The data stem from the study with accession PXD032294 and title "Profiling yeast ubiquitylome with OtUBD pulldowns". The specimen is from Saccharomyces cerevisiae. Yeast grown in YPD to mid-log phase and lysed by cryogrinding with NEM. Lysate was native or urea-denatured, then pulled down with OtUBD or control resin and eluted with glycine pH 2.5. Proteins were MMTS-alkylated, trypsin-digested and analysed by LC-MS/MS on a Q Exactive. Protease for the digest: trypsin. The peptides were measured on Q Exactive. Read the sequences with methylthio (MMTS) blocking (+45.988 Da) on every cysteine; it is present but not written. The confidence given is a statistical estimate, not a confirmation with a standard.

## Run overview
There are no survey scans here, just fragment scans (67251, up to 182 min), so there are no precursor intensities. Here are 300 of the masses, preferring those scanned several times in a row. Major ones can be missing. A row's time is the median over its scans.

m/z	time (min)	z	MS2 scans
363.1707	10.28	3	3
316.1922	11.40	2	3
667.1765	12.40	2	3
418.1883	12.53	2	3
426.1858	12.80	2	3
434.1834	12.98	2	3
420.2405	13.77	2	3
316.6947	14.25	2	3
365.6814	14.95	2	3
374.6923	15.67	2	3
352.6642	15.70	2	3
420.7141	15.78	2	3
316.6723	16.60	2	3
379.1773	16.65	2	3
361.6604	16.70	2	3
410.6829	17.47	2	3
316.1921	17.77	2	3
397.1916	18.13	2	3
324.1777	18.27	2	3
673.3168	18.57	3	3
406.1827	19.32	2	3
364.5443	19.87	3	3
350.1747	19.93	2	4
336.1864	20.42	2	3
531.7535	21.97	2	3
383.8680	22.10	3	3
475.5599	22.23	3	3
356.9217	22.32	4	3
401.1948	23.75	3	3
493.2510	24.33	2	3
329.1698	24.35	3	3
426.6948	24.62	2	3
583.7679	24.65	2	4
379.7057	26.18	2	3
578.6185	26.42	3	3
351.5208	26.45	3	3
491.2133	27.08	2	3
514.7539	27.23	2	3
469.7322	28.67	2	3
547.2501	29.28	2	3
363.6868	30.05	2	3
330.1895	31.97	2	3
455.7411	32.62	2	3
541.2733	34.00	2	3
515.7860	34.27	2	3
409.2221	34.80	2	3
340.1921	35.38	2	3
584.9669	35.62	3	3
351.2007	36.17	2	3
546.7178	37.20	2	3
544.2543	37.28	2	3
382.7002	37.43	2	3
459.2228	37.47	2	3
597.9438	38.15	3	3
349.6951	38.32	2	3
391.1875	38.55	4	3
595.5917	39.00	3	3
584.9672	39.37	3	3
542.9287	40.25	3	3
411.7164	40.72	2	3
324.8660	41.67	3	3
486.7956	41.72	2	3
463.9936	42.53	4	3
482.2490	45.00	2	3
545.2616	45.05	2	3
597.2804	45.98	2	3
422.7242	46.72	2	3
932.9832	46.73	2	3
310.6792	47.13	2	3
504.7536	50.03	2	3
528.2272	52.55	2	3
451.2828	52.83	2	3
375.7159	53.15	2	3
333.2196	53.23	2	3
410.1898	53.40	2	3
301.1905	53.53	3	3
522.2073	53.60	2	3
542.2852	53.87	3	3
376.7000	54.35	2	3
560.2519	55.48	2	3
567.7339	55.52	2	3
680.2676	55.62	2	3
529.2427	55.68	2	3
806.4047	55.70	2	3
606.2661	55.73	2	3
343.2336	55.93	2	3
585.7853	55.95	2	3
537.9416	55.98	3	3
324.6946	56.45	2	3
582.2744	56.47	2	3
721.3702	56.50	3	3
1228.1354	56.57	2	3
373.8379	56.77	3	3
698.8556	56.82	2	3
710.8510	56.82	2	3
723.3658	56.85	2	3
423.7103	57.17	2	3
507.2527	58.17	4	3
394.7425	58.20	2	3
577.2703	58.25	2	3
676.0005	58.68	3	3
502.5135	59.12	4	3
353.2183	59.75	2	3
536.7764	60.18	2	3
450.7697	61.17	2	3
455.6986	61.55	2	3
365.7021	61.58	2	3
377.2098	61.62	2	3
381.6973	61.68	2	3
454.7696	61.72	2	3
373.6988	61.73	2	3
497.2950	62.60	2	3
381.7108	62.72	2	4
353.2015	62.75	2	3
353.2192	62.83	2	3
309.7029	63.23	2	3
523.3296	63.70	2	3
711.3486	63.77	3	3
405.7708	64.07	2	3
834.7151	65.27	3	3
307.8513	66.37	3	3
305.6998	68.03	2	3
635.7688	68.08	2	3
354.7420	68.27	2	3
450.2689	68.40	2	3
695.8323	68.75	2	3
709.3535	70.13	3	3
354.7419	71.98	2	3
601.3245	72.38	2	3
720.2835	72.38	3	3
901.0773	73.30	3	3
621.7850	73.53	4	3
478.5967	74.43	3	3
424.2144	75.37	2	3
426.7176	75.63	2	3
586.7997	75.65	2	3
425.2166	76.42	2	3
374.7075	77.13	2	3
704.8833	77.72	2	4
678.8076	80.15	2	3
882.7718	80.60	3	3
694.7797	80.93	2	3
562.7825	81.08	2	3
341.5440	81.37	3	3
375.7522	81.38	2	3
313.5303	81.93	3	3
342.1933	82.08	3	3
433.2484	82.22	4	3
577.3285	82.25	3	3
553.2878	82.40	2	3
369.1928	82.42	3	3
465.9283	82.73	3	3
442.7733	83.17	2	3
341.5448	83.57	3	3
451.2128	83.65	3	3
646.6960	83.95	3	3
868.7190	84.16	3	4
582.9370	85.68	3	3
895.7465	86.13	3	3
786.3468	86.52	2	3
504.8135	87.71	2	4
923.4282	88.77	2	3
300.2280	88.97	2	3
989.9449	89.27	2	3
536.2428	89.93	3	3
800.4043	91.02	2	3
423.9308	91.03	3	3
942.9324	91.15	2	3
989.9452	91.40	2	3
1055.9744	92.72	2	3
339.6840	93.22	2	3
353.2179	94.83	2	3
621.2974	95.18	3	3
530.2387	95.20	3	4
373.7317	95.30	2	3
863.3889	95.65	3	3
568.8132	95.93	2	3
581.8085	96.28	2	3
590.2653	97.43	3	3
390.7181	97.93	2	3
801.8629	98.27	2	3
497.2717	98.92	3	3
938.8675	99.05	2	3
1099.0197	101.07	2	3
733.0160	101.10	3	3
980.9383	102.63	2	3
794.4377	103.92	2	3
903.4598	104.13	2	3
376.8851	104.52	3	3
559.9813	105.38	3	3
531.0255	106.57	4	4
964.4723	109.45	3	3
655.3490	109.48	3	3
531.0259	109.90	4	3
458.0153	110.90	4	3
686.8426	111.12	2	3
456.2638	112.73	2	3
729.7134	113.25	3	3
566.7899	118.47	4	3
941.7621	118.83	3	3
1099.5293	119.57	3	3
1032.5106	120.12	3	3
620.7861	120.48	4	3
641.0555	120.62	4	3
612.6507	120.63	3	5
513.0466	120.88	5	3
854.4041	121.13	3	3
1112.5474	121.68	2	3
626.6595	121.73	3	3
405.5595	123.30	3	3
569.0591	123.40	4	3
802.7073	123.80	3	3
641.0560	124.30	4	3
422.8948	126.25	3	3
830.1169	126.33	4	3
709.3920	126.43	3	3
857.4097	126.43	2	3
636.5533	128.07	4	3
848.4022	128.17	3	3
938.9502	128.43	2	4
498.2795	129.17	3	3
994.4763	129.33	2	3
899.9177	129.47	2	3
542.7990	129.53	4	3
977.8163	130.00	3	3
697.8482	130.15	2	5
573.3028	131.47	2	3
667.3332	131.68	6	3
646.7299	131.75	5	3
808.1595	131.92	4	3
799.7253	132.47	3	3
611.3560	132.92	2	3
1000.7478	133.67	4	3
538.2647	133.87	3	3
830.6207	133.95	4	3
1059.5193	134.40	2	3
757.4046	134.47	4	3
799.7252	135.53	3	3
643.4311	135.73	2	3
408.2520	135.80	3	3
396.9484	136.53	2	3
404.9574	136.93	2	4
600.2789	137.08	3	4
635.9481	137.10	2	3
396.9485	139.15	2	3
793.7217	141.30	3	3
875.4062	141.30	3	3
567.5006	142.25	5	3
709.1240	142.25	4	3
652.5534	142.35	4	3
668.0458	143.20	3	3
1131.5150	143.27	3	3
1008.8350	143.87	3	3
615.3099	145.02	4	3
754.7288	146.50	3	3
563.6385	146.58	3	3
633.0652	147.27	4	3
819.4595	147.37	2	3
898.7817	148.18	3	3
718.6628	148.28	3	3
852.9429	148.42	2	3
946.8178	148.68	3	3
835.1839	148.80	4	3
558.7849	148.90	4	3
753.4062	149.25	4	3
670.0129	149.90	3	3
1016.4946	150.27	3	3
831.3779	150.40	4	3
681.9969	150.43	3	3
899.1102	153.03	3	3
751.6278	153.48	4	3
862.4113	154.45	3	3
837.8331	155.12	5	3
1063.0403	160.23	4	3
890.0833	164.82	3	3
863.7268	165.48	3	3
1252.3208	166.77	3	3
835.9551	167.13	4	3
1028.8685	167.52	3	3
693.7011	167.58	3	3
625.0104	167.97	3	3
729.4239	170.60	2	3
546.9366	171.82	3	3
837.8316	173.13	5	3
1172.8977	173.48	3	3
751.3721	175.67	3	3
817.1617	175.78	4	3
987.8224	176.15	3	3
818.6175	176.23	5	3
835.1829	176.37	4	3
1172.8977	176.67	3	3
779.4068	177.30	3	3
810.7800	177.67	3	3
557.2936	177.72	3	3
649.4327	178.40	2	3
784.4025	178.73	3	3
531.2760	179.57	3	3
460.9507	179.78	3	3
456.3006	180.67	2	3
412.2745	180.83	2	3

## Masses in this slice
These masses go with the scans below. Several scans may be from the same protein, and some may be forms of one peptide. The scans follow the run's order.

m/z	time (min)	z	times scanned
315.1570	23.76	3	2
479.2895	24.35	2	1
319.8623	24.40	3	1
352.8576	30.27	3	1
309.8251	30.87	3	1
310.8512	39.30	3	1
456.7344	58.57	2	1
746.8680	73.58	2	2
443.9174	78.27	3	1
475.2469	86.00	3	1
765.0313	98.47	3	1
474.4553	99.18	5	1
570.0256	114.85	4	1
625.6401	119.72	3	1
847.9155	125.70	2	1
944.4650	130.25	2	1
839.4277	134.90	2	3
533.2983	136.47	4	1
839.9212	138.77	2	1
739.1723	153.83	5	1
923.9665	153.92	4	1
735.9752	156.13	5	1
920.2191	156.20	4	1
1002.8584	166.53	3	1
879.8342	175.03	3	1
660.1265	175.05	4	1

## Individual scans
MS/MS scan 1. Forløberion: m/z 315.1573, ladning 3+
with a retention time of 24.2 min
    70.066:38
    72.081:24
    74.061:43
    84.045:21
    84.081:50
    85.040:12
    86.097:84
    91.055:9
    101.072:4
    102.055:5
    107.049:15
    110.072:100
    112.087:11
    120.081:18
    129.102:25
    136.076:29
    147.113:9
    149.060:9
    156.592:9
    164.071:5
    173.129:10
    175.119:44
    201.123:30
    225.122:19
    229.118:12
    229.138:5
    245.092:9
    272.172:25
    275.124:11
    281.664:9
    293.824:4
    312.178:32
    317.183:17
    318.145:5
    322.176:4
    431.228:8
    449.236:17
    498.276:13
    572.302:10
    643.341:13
Rank 1: M[Oxidation]YALHHR (secure)
Protein: Sphingosine-1-phosphate lyase (DPL1, Q05567)
Peak labels:
86.097 → L/I immonium
110.072 → H immonium
112.087 → R-17 immonium
136.076 → Y immonium
156.592 → y2^2
175.119 → y1
225.122 → y3^2
275.124 → HH internal
281.664 → y4^2
293.824 → parent-64^3
312.178 → y2
317.183 → y5^2
318.145 → b3-64
431.228 → y3-18
449.236 → y3

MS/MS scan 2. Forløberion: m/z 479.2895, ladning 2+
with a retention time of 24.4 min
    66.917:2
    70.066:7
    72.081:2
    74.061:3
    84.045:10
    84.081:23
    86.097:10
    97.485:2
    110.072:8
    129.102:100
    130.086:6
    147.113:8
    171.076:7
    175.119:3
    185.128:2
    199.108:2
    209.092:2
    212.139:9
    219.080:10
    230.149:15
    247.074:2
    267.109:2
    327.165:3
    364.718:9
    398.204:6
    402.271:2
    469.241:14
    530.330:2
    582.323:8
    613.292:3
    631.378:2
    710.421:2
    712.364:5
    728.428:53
Rank 1: TKPTQAAIK (secure)
Protein: CTP synthase 1 (URA7, P28274) (or a close relative)
Peak labels:
70.066 → P immonium
74.061 → a1
84.045 → Q-17 immonium
84.081 → K-17 immonium
86.097 → L/I immonium
129.102 → y1-18
130.086 → y1-17
147.113 → y1
212.139 → b2-18
230.149 → b2
327.165 → PTQ internal
364.718 → y7^2
398.204 → PTQA internal
402.271 → y4
469.241 → PTQAA internal
530.330 → y5
582.323 → PTQAAI internal
631.378 → y6
710.421 → y7-18
728.428 → y7

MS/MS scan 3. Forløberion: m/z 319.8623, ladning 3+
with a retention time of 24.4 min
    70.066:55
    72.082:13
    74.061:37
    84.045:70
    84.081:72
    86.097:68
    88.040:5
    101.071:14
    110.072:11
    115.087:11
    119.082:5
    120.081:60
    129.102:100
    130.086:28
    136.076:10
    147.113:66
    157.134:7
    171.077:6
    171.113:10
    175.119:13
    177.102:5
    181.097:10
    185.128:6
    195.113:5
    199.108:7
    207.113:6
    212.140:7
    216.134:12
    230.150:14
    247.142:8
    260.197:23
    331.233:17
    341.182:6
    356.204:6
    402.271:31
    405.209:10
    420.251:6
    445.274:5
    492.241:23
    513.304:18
The same neutral mass as scan 2, at another charge and at about the same time. The peaks in common include scan 2's b2, y1 and y4.
Rank 1: TKPTQAAIK (secure)
Protein: CTP synthase 1 (URA7, P28274) (or a close relative)
Peak labels:
70.066 → P immonium
74.061 → y1^2
84.045 → Q-17 immonium
84.081 → K-17 immonium
86.097 → L/I immonium
101.071 → Q immonium
129.102 → y1-18
130.086 → y1-17
147.113 → y1
157.134 → AI-28 internal
171.113 → PT-28 internal
181.097 → PT-18 internal
185.128 → AI internal
199.108 → PT internal
212.140 → b2-18
230.150 → b2
260.197 → y2
331.233 → y3
341.182 → b7-17^2
356.204 → y7-17^2
402.271 → y4
420.251 → y8-17^2
513.304 → y5-17

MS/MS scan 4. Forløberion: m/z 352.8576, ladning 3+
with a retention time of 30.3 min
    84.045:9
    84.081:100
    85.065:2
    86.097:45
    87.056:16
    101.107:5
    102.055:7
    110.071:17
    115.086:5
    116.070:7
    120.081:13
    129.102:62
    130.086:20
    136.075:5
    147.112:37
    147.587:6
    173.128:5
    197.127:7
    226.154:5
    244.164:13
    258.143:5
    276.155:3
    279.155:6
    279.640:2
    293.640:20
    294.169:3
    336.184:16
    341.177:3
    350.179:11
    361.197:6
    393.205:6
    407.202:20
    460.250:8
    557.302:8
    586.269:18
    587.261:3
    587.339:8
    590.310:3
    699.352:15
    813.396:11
Rank 1: HRYEINPK (secure)
Protein: CTP synthase 1 (URA7, P28274) (or a close relative)
Peak labels:
84.045 → E-18 immonium
84.081 → K-17 immonium
86.097 → L/I immonium
87.056 → N immonium
101.107 → K immonium
102.055 → E immonium
110.071 → H immonium
129.102 → y1-18
130.086 → y1-17
136.075 → Y immonium
147.112 → y1
147.587 → b2^2
226.154 → y2-18
244.164 → y2
276.155 → b2-18
293.640 → b4^2
294.169 → b2
341.177 → y3-17
350.179 → b5^2
407.202 → b6^2
460.250 → y7^2
586.269 → b4
699.352 → b5
813.396 → b6

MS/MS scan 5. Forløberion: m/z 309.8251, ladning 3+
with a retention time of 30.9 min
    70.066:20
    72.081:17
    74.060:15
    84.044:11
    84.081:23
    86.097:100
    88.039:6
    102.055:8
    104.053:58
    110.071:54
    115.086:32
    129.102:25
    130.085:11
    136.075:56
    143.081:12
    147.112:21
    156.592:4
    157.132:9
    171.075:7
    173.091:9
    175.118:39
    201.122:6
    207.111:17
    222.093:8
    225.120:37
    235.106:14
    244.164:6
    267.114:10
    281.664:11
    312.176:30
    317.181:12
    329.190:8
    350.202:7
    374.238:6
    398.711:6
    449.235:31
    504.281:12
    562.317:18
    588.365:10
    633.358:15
Against scan 1, this peptide measures about 16.00 Da lighter. The peaks in common include scan 1's y1, y2, y2^2, y3, y3^2, y4^2 and y5^2.
Rank 1: MYALHHR (secure)
Protein: Sphingosine-1-phosphate lyase (DPL1, Q05567)
Peak labels:
86.097 → L/I immonium
104.053 → M immonium
110.071 → H immonium
136.075 → Y immonium
156.592 → y2^2
175.118 → y1
207.111 → YA-28 internal
225.120 → y3^2
235.106 → YA internal
267.114 → a2
281.664 → y4^2
312.176 → y2
317.181 → y5^2
398.711 → y6^2
449.235 → y3
562.317 → y4
633.358 → y5

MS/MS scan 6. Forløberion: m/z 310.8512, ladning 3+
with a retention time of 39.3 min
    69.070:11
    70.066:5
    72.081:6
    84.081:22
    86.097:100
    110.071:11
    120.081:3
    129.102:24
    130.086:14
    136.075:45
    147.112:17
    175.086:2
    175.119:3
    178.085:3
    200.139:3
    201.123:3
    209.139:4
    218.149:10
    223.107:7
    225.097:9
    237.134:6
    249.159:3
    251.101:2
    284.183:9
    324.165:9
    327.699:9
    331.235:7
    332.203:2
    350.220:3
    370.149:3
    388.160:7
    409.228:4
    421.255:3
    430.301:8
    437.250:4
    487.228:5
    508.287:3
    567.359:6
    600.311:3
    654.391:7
Rank 1: IYSHVIAK (secure)
Protein: CTP synthase 1 (URA7, P28274)
Peak labels:
72.081 → V immonium
84.081 → K-17 immonium
86.097 → L/I immonium
110.071 → H immonium
129.102 → y1-18
130.086 → y1-17
136.075 → Y immonium
147.112 → y1
200.139 → y2-18
201.123 → y2-17
209.139 → HV-28 internal
218.149 → y2
223.107 → YS-28 internal
225.097 → SH internal
237.134 → HV internal
249.159 → a2
251.101 → YS internal
284.183 → y5^2
324.165 → SHV internal
327.699 → y6^2
331.235 → y3
350.220 → HVI internal
370.149 → YSH-18 internal
388.160 → YSH internal
409.228 → y7^2
421.255 → HVIA internal
430.301 → y4
437.250 → SHVI internal
487.228 → YSHV internal
567.359 → y5
600.311 → b5
654.391 → y6

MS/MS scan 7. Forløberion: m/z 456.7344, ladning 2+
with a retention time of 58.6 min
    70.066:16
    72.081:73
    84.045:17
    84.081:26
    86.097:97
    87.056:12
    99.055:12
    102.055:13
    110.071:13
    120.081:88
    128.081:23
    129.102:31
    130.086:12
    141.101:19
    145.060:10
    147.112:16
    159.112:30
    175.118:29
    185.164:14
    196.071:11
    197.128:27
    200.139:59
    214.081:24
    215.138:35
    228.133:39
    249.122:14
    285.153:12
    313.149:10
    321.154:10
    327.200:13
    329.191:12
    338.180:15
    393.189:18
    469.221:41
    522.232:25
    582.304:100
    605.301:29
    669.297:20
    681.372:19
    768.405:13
Rank 1: GSSVIMYR (secure)
Protein: Sphingosine-1-phosphate lyase (DPL1, Q05567)
Peak labels:
72.081 → V immonium
86.097 → L/I immonium
145.060 → b2
175.118 → y1
214.081 → b3-18
313.149 → b4-18
321.154 → y2-17
338.180 → y2
469.221 → y3
582.304 → y4
681.372 → y5
768.405 → y6

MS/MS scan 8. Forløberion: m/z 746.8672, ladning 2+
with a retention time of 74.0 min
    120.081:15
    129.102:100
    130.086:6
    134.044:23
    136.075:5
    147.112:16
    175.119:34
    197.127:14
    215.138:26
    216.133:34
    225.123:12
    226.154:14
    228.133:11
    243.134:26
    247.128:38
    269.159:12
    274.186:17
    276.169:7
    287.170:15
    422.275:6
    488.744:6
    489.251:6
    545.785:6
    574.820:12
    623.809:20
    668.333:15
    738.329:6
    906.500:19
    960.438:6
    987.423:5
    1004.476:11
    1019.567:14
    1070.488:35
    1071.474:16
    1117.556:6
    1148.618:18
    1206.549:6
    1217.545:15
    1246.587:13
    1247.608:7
Rank 1: SKAPKS[Phospho]PEVIEID (probable)
Protein: Ubiquitin fusion degradation protein 1 (UFD1, P53044)
Peak labels:
134.044 → y1
216.133 → b2
247.128 → y2
269.159 → b3-18
287.170 → b3
489.251 → y4
574.820 → b11-98^2
623.809 → b11^2
906.500 → b9-98
1004.476 → b9
1117.556 → b10
1148.618 → b11-98
1206.549 → y10
1246.587 → b11

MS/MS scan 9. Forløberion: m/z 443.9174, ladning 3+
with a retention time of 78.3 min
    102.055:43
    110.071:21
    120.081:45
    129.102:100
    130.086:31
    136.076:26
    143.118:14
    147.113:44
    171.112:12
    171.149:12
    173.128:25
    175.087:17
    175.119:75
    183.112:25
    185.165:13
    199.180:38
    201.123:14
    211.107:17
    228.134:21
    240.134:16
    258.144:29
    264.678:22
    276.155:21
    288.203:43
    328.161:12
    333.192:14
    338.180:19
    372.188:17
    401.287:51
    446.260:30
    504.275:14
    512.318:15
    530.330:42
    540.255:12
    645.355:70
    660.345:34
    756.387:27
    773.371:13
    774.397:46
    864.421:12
Rank 1: VKQSIEDELIR (secure)
Protein: Sphingosine-1-phosphate lyase (DPL1, Q05567)
Peak labels:
102.055 → E immonium
175.119 → y1
288.203 → y2
401.287 → y3
512.318 → y4-18
530.330 → y4
645.355 → y5
756.387 → y6-18
774.397 → y6

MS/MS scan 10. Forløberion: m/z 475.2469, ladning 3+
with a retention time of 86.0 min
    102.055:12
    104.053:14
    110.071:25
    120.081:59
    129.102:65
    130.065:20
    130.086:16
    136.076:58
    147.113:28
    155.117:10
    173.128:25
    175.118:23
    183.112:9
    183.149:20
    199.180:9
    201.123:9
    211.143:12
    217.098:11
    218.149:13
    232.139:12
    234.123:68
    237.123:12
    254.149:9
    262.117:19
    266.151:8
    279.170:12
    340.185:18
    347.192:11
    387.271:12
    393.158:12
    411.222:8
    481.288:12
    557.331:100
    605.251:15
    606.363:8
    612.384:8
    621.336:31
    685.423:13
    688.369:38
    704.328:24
Rank 1: KMESEVVSM[Oxidation]VLR (probable)
Protein: Sphingosine-1-phosphate lyase (DPL1, Q05567)
Peak labels:
102.055 → E immonium
104.053 → M immonium
175.118 → y1
387.271 → y3
605.251 → b5
621.336 → y5
704.328 → b6

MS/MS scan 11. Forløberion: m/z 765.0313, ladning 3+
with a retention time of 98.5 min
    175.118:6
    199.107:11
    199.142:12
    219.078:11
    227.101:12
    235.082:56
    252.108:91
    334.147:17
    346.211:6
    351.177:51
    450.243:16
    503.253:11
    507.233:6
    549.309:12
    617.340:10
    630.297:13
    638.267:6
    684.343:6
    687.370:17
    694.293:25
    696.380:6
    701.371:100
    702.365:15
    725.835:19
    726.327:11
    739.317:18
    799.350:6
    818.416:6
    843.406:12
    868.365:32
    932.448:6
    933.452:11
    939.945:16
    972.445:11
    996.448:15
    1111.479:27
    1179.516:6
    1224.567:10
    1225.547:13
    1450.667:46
Rank 1: NHVVVFM[Oxidation]PEIDKETMGGSMR (secure)
Protein: CTP synthase 1 (URA7, P28274)
Peak labels:
175.118 → y1
199.107 → PE-28 internal
199.142 → VV internal
219.078 → SM internal
227.101 → PE internal
235.082 → b2-17
252.108 → b2
334.147 → b3-17
346.211 → VVF internal
351.177 → b3
450.243 → b4
507.233 → y5
549.309 → b5
638.267 → y6
696.380 → b6
725.835 → y13^2
739.317 → y7
799.350 → y14^2
843.406 → b7
868.365 → y8
996.448 → y9
1111.479 → y10
1224.567 → y11
1450.667 → y13

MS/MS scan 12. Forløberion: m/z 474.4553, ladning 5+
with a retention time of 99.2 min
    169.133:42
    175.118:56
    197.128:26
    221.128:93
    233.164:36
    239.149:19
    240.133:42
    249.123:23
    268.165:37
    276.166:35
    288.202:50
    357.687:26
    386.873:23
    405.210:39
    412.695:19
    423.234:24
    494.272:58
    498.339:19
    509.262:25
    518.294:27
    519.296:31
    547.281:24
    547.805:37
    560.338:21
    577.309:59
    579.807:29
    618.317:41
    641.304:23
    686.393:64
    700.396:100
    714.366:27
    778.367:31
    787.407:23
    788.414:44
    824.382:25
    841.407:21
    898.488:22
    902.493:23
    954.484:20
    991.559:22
Rank 1: KGWHFNALQKPVALHM[Oxidation]AFTR (secure)
Protein: Sphingosine-1-phosphate lyase (DPL1, Q05567)
Peak labels:
175.118 → y1
268.165 → PVA internal
276.166 → y2
386.873 → y10^3
412.695 → b7-17^2
423.234 → y3
494.272 → y4
509.262 → b4
547.805 → y10-64^2
577.309 → y5-64
579.807 → y10^2
641.304 → y5
714.366 → y6-64
778.367 → y6
824.382 → b7-17
841.407 → b7
898.488 → y8-64
954.484 → b8

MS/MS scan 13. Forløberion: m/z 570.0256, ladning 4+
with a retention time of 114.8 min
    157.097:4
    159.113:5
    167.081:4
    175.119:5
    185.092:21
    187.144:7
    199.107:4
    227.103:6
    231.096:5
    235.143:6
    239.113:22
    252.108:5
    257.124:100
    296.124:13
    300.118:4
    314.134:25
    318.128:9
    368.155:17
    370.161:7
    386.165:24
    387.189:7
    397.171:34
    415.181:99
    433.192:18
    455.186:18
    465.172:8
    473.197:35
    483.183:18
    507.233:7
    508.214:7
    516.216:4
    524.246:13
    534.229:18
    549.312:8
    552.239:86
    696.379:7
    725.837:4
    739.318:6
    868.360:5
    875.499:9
Relative to scan 11, this peptide measures about 16.00 Da lighter. Recurring here: scan 11's b2, b5, b6, y1, y5, y7, y8 and y13^2.
Rank 1: NHVVVFMPEIDKETMGGSMR (probable)
Protein: CTP synthase 1 (URA7, P28274)
Peak labels:
175.119 → y1
252.108 → b2
370.161 → y7^2
507.233 → y5
549.312 → b5
696.379 → b6
725.837 → y13^2
739.318 → y7
868.360 → y8

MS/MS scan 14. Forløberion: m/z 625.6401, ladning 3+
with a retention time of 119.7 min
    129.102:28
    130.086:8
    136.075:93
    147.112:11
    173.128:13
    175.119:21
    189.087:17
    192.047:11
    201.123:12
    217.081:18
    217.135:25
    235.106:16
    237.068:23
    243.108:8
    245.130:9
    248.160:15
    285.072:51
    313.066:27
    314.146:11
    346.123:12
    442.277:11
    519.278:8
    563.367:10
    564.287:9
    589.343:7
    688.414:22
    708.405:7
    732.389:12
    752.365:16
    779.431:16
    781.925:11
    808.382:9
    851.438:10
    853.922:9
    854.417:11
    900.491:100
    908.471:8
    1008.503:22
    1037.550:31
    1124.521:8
Rank 1: YCVANQLHPDVFPAVR (secure)
Protein: Sphingosine-1-phosphate lyase (DPL1, Q05567)
Peak labels:
136.075 → Y immonium
175.119 → y1
243.108 → NQ internal
245.130 → FP internal
285.072 → a2
313.066 → b2
314.146 → ANQ internal
442.277 → y4
519.278 → y9^2
589.343 → y5
688.414 → y6
732.389 → y13^2
781.925 → y14^2
900.491 → y8
1037.550 → y9

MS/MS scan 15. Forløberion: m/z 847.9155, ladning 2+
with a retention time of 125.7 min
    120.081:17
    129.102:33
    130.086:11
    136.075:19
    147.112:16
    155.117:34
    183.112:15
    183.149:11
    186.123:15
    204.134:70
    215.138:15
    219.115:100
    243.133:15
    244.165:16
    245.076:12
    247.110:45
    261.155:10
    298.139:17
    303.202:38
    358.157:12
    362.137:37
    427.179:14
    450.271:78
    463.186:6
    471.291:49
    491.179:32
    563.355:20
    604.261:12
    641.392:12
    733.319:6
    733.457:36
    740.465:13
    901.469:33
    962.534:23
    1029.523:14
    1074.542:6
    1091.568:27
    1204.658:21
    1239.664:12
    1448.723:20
Rank 1: M[Oxidation]VDELENN[Deamidated]GLIFVGK (probable)
Protein: CTP synthase 1 (URA7, P28274)
Peak labels:
120.081 → F immonium
129.102 → y1-18
130.086 → y1-17
147.112 → y1
183.112 → b2-64
186.123 → y2-18
204.134 → y2
215.138 → EL-28 internal
219.115 → a2
243.133 → EL internal
245.076 → DE internal
247.110 → b2
298.139 → b3-64
303.202 → y3
358.157 → DEL internal
362.137 → b3
427.179 → b4-64
450.271 → y4
463.186 → a4
491.179 → b4
563.355 → y5
604.261 → b5
733.457 → y7
962.534 → y9
1074.542 → y10-17
1091.568 → y10
1204.658 → y11
1448.723 → y13

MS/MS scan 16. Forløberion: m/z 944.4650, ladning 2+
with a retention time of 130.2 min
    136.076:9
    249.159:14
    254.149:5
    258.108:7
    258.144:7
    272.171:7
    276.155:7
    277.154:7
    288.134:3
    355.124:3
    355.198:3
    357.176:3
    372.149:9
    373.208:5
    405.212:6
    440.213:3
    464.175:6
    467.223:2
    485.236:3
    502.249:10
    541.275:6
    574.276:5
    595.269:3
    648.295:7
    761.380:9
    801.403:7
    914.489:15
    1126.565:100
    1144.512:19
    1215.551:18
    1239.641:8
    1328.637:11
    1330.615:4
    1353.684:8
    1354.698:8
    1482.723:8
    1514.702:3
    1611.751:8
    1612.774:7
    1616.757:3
Rank 1: YIQENIPDLNIMGNPR at M+1 (probable)
Protein: Sphingosine-1-phosphate lyase (DPL1, Q05567)
Peak labels:
136.076 → Y immonium
249.159 → a2
258.108 → QE internal
272.171 → y2
277.154 → b2
357.176 → ENI internal
372.149 → QEN internal
405.212 → b3
440.213 → NIPD internal
485.236 → IQEN internal
574.276 → y5
648.295 → b5
761.380 → b6
801.403 → y7
914.489 → y8
1126.565 → y10
1239.641 → y11
1353.684 → y12
1354.698 → y12 13C
1482.723 → y13

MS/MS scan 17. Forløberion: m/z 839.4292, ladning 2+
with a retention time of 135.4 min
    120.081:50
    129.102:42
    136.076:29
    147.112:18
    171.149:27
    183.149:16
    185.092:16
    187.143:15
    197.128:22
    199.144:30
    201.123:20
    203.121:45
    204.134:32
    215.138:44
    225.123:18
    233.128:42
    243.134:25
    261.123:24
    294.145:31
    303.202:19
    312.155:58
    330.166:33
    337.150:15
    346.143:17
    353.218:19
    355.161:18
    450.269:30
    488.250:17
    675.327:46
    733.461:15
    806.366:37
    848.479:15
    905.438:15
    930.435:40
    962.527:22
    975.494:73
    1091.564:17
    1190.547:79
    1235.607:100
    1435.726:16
Against scan 15, this peptide measures about 16.97 Da lighter. Recurring here: scan 15's y1, y2, y3, y4 and y7.
Rank 1: MVDELENNGLIFVGK (probable)
Protein: CTP synthase 1 (URA7, P28274)
Peak labels:
120.081 → F immonium
129.102 → y1-18
147.112 → y1
203.121 → a2
204.134 → y2
303.202 → y3
346.143 → b3
450.269 → y4
733.461 → y7

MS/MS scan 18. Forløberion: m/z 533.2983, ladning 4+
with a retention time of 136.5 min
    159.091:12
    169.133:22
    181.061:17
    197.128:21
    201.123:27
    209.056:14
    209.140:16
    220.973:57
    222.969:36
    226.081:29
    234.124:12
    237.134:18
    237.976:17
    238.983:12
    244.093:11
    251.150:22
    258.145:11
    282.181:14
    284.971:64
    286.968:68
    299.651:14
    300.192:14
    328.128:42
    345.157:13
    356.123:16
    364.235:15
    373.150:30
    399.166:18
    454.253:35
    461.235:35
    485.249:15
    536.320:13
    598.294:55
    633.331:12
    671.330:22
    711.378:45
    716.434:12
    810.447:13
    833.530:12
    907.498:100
Rank 1: ENFALIHVSLVPVIHGEQK (probable)
Protein: CTP synthase 1 (URA7, P28274) (or a close relative)
Peak labels:
226.081 → b2-18
244.093 → b2
258.145 → y2-17
282.181 → VSL-18 internal
299.651 → y5^2
300.192 → VSL internal
364.235 → LIH internal
373.150 → b3-18
454.253 → y8^2
461.235 → y4
598.294 → y5
633.331 → PVIHGE internal
711.378 → y6
810.447 → y7
907.498 → y8

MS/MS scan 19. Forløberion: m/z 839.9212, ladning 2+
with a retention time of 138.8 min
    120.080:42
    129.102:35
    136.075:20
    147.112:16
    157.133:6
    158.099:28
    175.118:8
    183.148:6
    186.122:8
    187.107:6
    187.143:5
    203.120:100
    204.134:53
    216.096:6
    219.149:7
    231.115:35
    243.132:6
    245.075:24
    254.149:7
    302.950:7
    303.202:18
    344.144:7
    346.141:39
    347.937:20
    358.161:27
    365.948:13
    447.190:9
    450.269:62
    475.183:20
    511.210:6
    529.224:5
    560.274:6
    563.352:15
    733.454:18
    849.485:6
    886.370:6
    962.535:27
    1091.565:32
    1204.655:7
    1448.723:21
Against scan 17, this peptide measures about 0.98 Da heavier. The peaks in common include scan 17's b3, y1, y2, y3, y4 and y7.
Rank 1: MVDELENN[Deamidated]GLIFVGK (probable) or MVDELEN[Deamidated]NGLIFVGK (outside chance)
The doubt is over which residue is modified.
Protein: CTP synthase 1 (URA7, P28274)
Peak labels under the best match:
120.080 → F immonium
129.102 → y1-18
147.112 → y1
186.122 → y2-18
187.107 → y2-17
203.120 → a2
204.134 → y2
231.115 → b2
243.132 → EL internal
245.075 → DE internal
303.202 → y3
344.144 → VDE internal
346.141 → b3
358.161 → DEL internal
447.190 → a4
450.269 → y4
475.183 → b4
563.352 → y5
733.454 → y7
962.535 → y9
1091.565 → y10
1204.655 → y11
1448.723 → y13

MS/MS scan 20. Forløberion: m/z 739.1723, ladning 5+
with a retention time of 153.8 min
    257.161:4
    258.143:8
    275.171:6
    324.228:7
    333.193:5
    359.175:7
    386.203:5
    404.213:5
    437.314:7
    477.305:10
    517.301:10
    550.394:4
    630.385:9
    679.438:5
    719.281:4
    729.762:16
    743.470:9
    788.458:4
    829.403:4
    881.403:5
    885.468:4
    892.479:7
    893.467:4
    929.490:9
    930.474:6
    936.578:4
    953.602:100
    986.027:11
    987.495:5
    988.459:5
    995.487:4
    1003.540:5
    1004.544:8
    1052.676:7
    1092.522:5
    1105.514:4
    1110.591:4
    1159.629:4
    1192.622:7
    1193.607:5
Rank 1: IAM[Oxidation]FCHVGPEQVVNVHDVNSTYHVPLLLLEQK (probable)
Protein: CTP synthase 1 (URA7, P28274)
Peak labels:
257.161 → y2-18
258.143 → y2-17
275.171 → y2
324.228 → PLL internal
386.203 → y3-18
404.213 → y3
437.314 → PLLL internal
477.305 → y8^2
517.301 → y4
550.394 → PLLLL internal
630.385 → y5
679.438 → PLLLLE internal
743.470 → y6
936.578 → y8-17
953.602 → y8
1003.540 → y17^2
1052.676 → y9
1159.629 → y20^2
1193.607 → y31^3

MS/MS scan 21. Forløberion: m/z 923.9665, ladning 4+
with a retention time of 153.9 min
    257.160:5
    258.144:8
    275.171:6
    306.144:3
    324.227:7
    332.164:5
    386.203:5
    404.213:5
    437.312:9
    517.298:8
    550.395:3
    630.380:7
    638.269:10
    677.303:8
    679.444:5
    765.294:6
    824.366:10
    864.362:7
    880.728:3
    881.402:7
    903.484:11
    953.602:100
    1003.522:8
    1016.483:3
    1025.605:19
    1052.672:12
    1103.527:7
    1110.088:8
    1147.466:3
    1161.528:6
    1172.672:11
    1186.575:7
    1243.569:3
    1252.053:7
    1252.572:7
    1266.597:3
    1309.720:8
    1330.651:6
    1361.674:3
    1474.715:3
Rank 1: IAM[Oxidation]FCHVGPEQVVNVHDVNSTYHVPLLLLEQK at M+1 (probable)
Protein: CTP synthase 1 (URA7, P28274)
Peak labels:
257.160 → y2-18
258.144 → y2-17
275.171 → y2
324.227 → PLL internal
332.164 → b3
386.203 → y3-18
404.213 → y3
437.312 → PLLL internal
517.298 → y4
550.395 → PLLLL internal
630.380 → y5
638.269 → b11^2
765.294 → b6
864.362 → b7
880.728 → b23^3
953.602 → y8
1052.672 → y9
1110.088 → y19^2
1147.466 → b10
1161.528 → b21-18^2
1252.053 → b22^2

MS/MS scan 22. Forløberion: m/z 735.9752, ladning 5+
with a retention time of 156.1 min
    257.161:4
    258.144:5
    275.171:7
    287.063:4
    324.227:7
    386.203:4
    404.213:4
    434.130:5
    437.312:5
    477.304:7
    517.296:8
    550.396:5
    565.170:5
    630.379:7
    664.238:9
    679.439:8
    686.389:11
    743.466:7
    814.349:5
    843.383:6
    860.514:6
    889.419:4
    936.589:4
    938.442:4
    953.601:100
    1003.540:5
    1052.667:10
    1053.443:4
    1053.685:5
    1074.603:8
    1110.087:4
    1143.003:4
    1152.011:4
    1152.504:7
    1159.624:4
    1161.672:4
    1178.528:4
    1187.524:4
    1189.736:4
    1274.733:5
Relative to scan 20, this peptide measures about 15.99 Da lighter. Shared peaks include that scan's y4, y5, y6, y8, y8^2, y9, y17^2 and y20^2.
Rank 1: IAMFCHVGPEQVVNVHDVNSTYHVPLLLLEQK (probable)
Protein: CTP synthase 1 (URA7, P28274)
Peak labels:
257.161 → y2-18
258.144 → y2-17
275.171 → y2
287.063 → CH internal
324.227 → PLL internal
386.203 → y3-18
404.213 → y3
434.130 → FCH internal
437.312 → PLLL internal
477.304 → y8^2
517.296 → y4
550.396 → PLLLL internal
565.170 → MFCH internal
630.379 → y5
679.439 → PLLLLE internal
743.466 → y6
953.601 → y8
1003.540 → y17^2
1052.667 → y9
1110.087 → y19^2
1159.624 → y20^2
1189.736 → y10

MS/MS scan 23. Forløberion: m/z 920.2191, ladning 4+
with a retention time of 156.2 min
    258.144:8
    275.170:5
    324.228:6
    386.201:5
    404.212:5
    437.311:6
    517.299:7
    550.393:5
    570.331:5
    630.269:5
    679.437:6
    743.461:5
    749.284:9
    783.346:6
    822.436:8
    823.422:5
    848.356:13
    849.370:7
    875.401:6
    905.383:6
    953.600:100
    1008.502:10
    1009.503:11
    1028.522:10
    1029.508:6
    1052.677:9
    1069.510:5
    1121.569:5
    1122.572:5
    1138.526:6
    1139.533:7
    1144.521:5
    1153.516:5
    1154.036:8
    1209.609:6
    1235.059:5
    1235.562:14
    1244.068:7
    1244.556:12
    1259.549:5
Rank 1: IAMFCHVGPEQVVNVHDVNSTYHVPLLLLEQK at M+2 (favoured) or IAMFCHVGPEQVVN[Deamidated]VHDVNSTYHVPLLLLEQK at M+1 (outside chance) or IAMFCHVGPEQVVNVHDVN[Deamidated]STYHVPLLLLEQK at M+1 (outside chance)
Deamidation and a 13C precursor both add about 1 Da.
Protein: CTP synthase 1 (URA7, P28274)
Peak labels under the best match:
258.144 → y2-17
275.170 → y2
324.228 → PLL internal
386.201 → y3-18
404.212 → y3
437.311 → PLLL internal
517.299 → y4
550.393 → PLLLL internal
630.269 → b11^2
679.437 → PLLLLE internal
743.461 → y6
749.284 → b6
848.356 → b7
875.401 → b23^3
905.383 → b8
953.600 → y8
1052.677 → y9
1153.516 → b21-18^2
1154.036 → b21-17^2
1235.059 → b22-18^2
1235.562 → b22-17^2
1244.068 → b22^2
1259.549 → b11

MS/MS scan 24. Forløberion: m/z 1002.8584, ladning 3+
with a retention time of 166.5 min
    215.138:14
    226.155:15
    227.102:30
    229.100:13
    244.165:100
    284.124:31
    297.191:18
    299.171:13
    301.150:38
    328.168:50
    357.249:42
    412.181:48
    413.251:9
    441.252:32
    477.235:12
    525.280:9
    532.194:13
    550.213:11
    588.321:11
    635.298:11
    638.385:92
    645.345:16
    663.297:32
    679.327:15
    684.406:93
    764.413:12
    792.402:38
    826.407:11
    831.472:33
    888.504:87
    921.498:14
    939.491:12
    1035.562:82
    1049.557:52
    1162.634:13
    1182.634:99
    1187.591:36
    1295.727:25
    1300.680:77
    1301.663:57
Rank 1: ITFDGEPAKLDLPEGQLFFGFPMVLPK (secure)
Protein: Ubiquitin fusion degradation protein 1 (UFD1, P53044)
Peak labels:
215.138 → b2
226.155 → y2-18
227.102 → EP internal
229.100 → PM internal
244.165 → y2
284.124 → GEP internal
297.191 → PAK internal
299.171 → GQL internal
328.168 → PMV internal
357.249 → y3
412.181 → PEGQ internal
441.252 → PMVL internal
477.235 → b4
635.298 → a6
638.385 → PAKLDL internal
663.297 → b6
684.406 → y6
792.402 → b15^2
831.472 → y7
888.504 → y8
1035.562 → y9
1182.634 → y10
1187.591 → b11
1295.727 → y11
1300.680 → b12

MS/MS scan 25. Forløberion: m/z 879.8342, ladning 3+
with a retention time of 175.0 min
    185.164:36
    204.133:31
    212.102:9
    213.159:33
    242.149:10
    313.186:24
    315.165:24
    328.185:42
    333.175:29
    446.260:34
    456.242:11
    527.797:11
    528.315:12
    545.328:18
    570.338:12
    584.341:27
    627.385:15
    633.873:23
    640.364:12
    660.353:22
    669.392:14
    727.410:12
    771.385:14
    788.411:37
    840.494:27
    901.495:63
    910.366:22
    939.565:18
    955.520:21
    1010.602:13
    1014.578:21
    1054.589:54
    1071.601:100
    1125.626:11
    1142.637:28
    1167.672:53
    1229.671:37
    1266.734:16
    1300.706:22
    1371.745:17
Rank 1: VLDPSKPFLGLVAASAGILQDVIEGK (secure)
Protein: CTP synthase 1 (URA7, P28274)
Peak labels:
185.164 → a2
204.133 → y2
213.159 → b2
242.149 → LQ internal
313.186 → PSK internal
315.165 → y3-18
328.185 → b3
333.175 → y3
446.260 → y4
456.242 → LQDV internal
527.797 → b10^2
528.315 → PFLGL internal
545.328 → y5
584.341 → b11^2
627.385 → PFLGLV internal
633.873 → b12^2
640.364 → b6
660.353 → y6
669.392 → b13^2
771.385 → y7-17
788.411 → y7
901.495 → y8
1014.578 → y9
1054.589 → b10
1071.601 → y10
1142.637 → y11
1167.672 → b11
1229.671 → y12
1266.734 → b12
1300.706 → y13
1371.745 → y14

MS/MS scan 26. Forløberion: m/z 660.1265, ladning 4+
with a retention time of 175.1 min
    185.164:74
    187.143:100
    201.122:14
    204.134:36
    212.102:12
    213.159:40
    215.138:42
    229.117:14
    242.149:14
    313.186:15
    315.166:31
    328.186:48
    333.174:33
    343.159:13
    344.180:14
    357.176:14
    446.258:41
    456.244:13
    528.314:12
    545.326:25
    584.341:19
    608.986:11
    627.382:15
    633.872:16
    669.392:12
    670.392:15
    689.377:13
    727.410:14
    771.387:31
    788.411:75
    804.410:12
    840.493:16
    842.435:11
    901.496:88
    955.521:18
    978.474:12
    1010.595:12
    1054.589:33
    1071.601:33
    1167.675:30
The same neutral mass as scan 25, in a different charge state and at about the same time. Recurring here: scan 25's b13^2, y2, y3, y4, y5, y7, y8 and y10.
Rank 1: VLDPSKPFLGLVAASAGILQDVIEGK (secure)
Protein: CTP synthase 1 (URA7, P28274)
Peak labels:
185.164 → a2
201.122 → LD-28 internal
204.134 → y2
213.159 → b2
229.117 → LD internal
242.149 → LQ internal
313.186 → PSK internal
315.166 → y3-18
328.186 → b3
333.174 → y3
343.159 → QDV internal
357.176 → LQD internal
446.258 → y4
456.244 → LQDV internal
528.314 → PFLGL internal
545.326 → y5
584.341 → b11^2
627.382 → PFLGLV internal
633.872 → b12^2
669.392 → b13^2
670.392 → PSKPFL internal
771.387 → y7-17
788.411 → y7
901.496 → y8
1054.589 → b10
1071.601 → y10
1167.675 → b11

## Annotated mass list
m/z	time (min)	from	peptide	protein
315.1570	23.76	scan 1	M[Oxidation]YALHHR	DPL1
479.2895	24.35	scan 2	TKPTQAAIK	URA7 (or a close relative)
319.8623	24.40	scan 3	TKPTQAAIK	URA7 (or a close relative)
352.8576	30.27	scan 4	HRYEINPK	URA7 (or a close relative)
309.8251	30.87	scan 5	MYALHHR	DPL1
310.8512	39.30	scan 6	IYSHVIAK	URA7
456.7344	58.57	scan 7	GSSVIMYR	DPL1
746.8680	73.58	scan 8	SKAPKS[Phospho]PEVIEID	UFD1
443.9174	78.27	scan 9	VKQSIEDELIR	DPL1
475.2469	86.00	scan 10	KMESEVVSM[Oxidation]VLR	DPL1
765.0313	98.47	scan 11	NHVVVFM[Oxidation]PEIDKETMGGSMR	URA7
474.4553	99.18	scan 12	KGWHFNALQKPVALHM[Oxidation]AFTR	DPL1
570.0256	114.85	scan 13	NHVVVFMPEIDKETMGGSMR	URA7
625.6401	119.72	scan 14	YCVANQLHPDVFPAVR	DPL1
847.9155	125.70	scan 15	M[Oxidation]VDELENN[Deamidated]GLIFVGK	URA7
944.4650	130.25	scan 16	YIQENIPDLNIMGNPR at M+1	DPL1
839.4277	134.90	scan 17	MVDELENNGLIFVGK	URA7
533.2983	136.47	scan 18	ENFALIHVSLVPVIHGEQK	URA7 (or a close relative)
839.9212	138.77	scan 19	MVDELENN[Deamidated]GLIFVGK (site uncertain)	URA7
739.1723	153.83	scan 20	IAM[Oxidation]FCHVGPEQVVNVHDVNSTYHVPLLLLEQK	URA7
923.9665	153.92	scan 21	IAM[Oxidation]FCHVGPEQVVNVHDVNSTYHVPLLLLEQK at M+1	URA7
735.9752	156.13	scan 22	IAMFCHVGPEQVVNVHDVNSTYHVPLLLLEQK	URA7
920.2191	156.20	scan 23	IAMFCHVGPEQVVNVHDVNSTYHVPLLLLEQK at M+2 (uncertain)	URA7
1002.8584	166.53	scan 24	ITFDGEPAKLDLPEGQLFFGFPMVLPK	UFD1
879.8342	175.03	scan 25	VLDPSKPFLGLVAASAGILQDVIEGK	URA7
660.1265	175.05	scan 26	VLDPSKPFLGLVAASAGILQDVIEGK	URA7

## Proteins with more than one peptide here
- Scans 1, 5, 7, 9, 10, 12, 14 and 16: 7 peptides of Sphingosine-1-phosphate lyase (DPL1, Q05567). These scans cover residues 117-127, 191-218, 248-254, 387-394, 460-475 and 498-517 of its 589 residues.
- Scans 2, 3, 4, 6, 11, 13, 15, 17, 18, 19, 20, 21, 22, 23, 25 and 26: 8 peptides of CTP synthase 1 (URA7, P28274). These scans cover residues 93-100, 173-200, 228-259, 437-456, 489-511 and 542-567 of its 579 residues. 3 of the peptides could also come from a close relative.
- Scans 8 and 24: 2 peptides of Ubiquitin fusion degradation protein 1 (UFD1, P53044). These scans cover residues 283-309 and 349-361 of its 361 residues.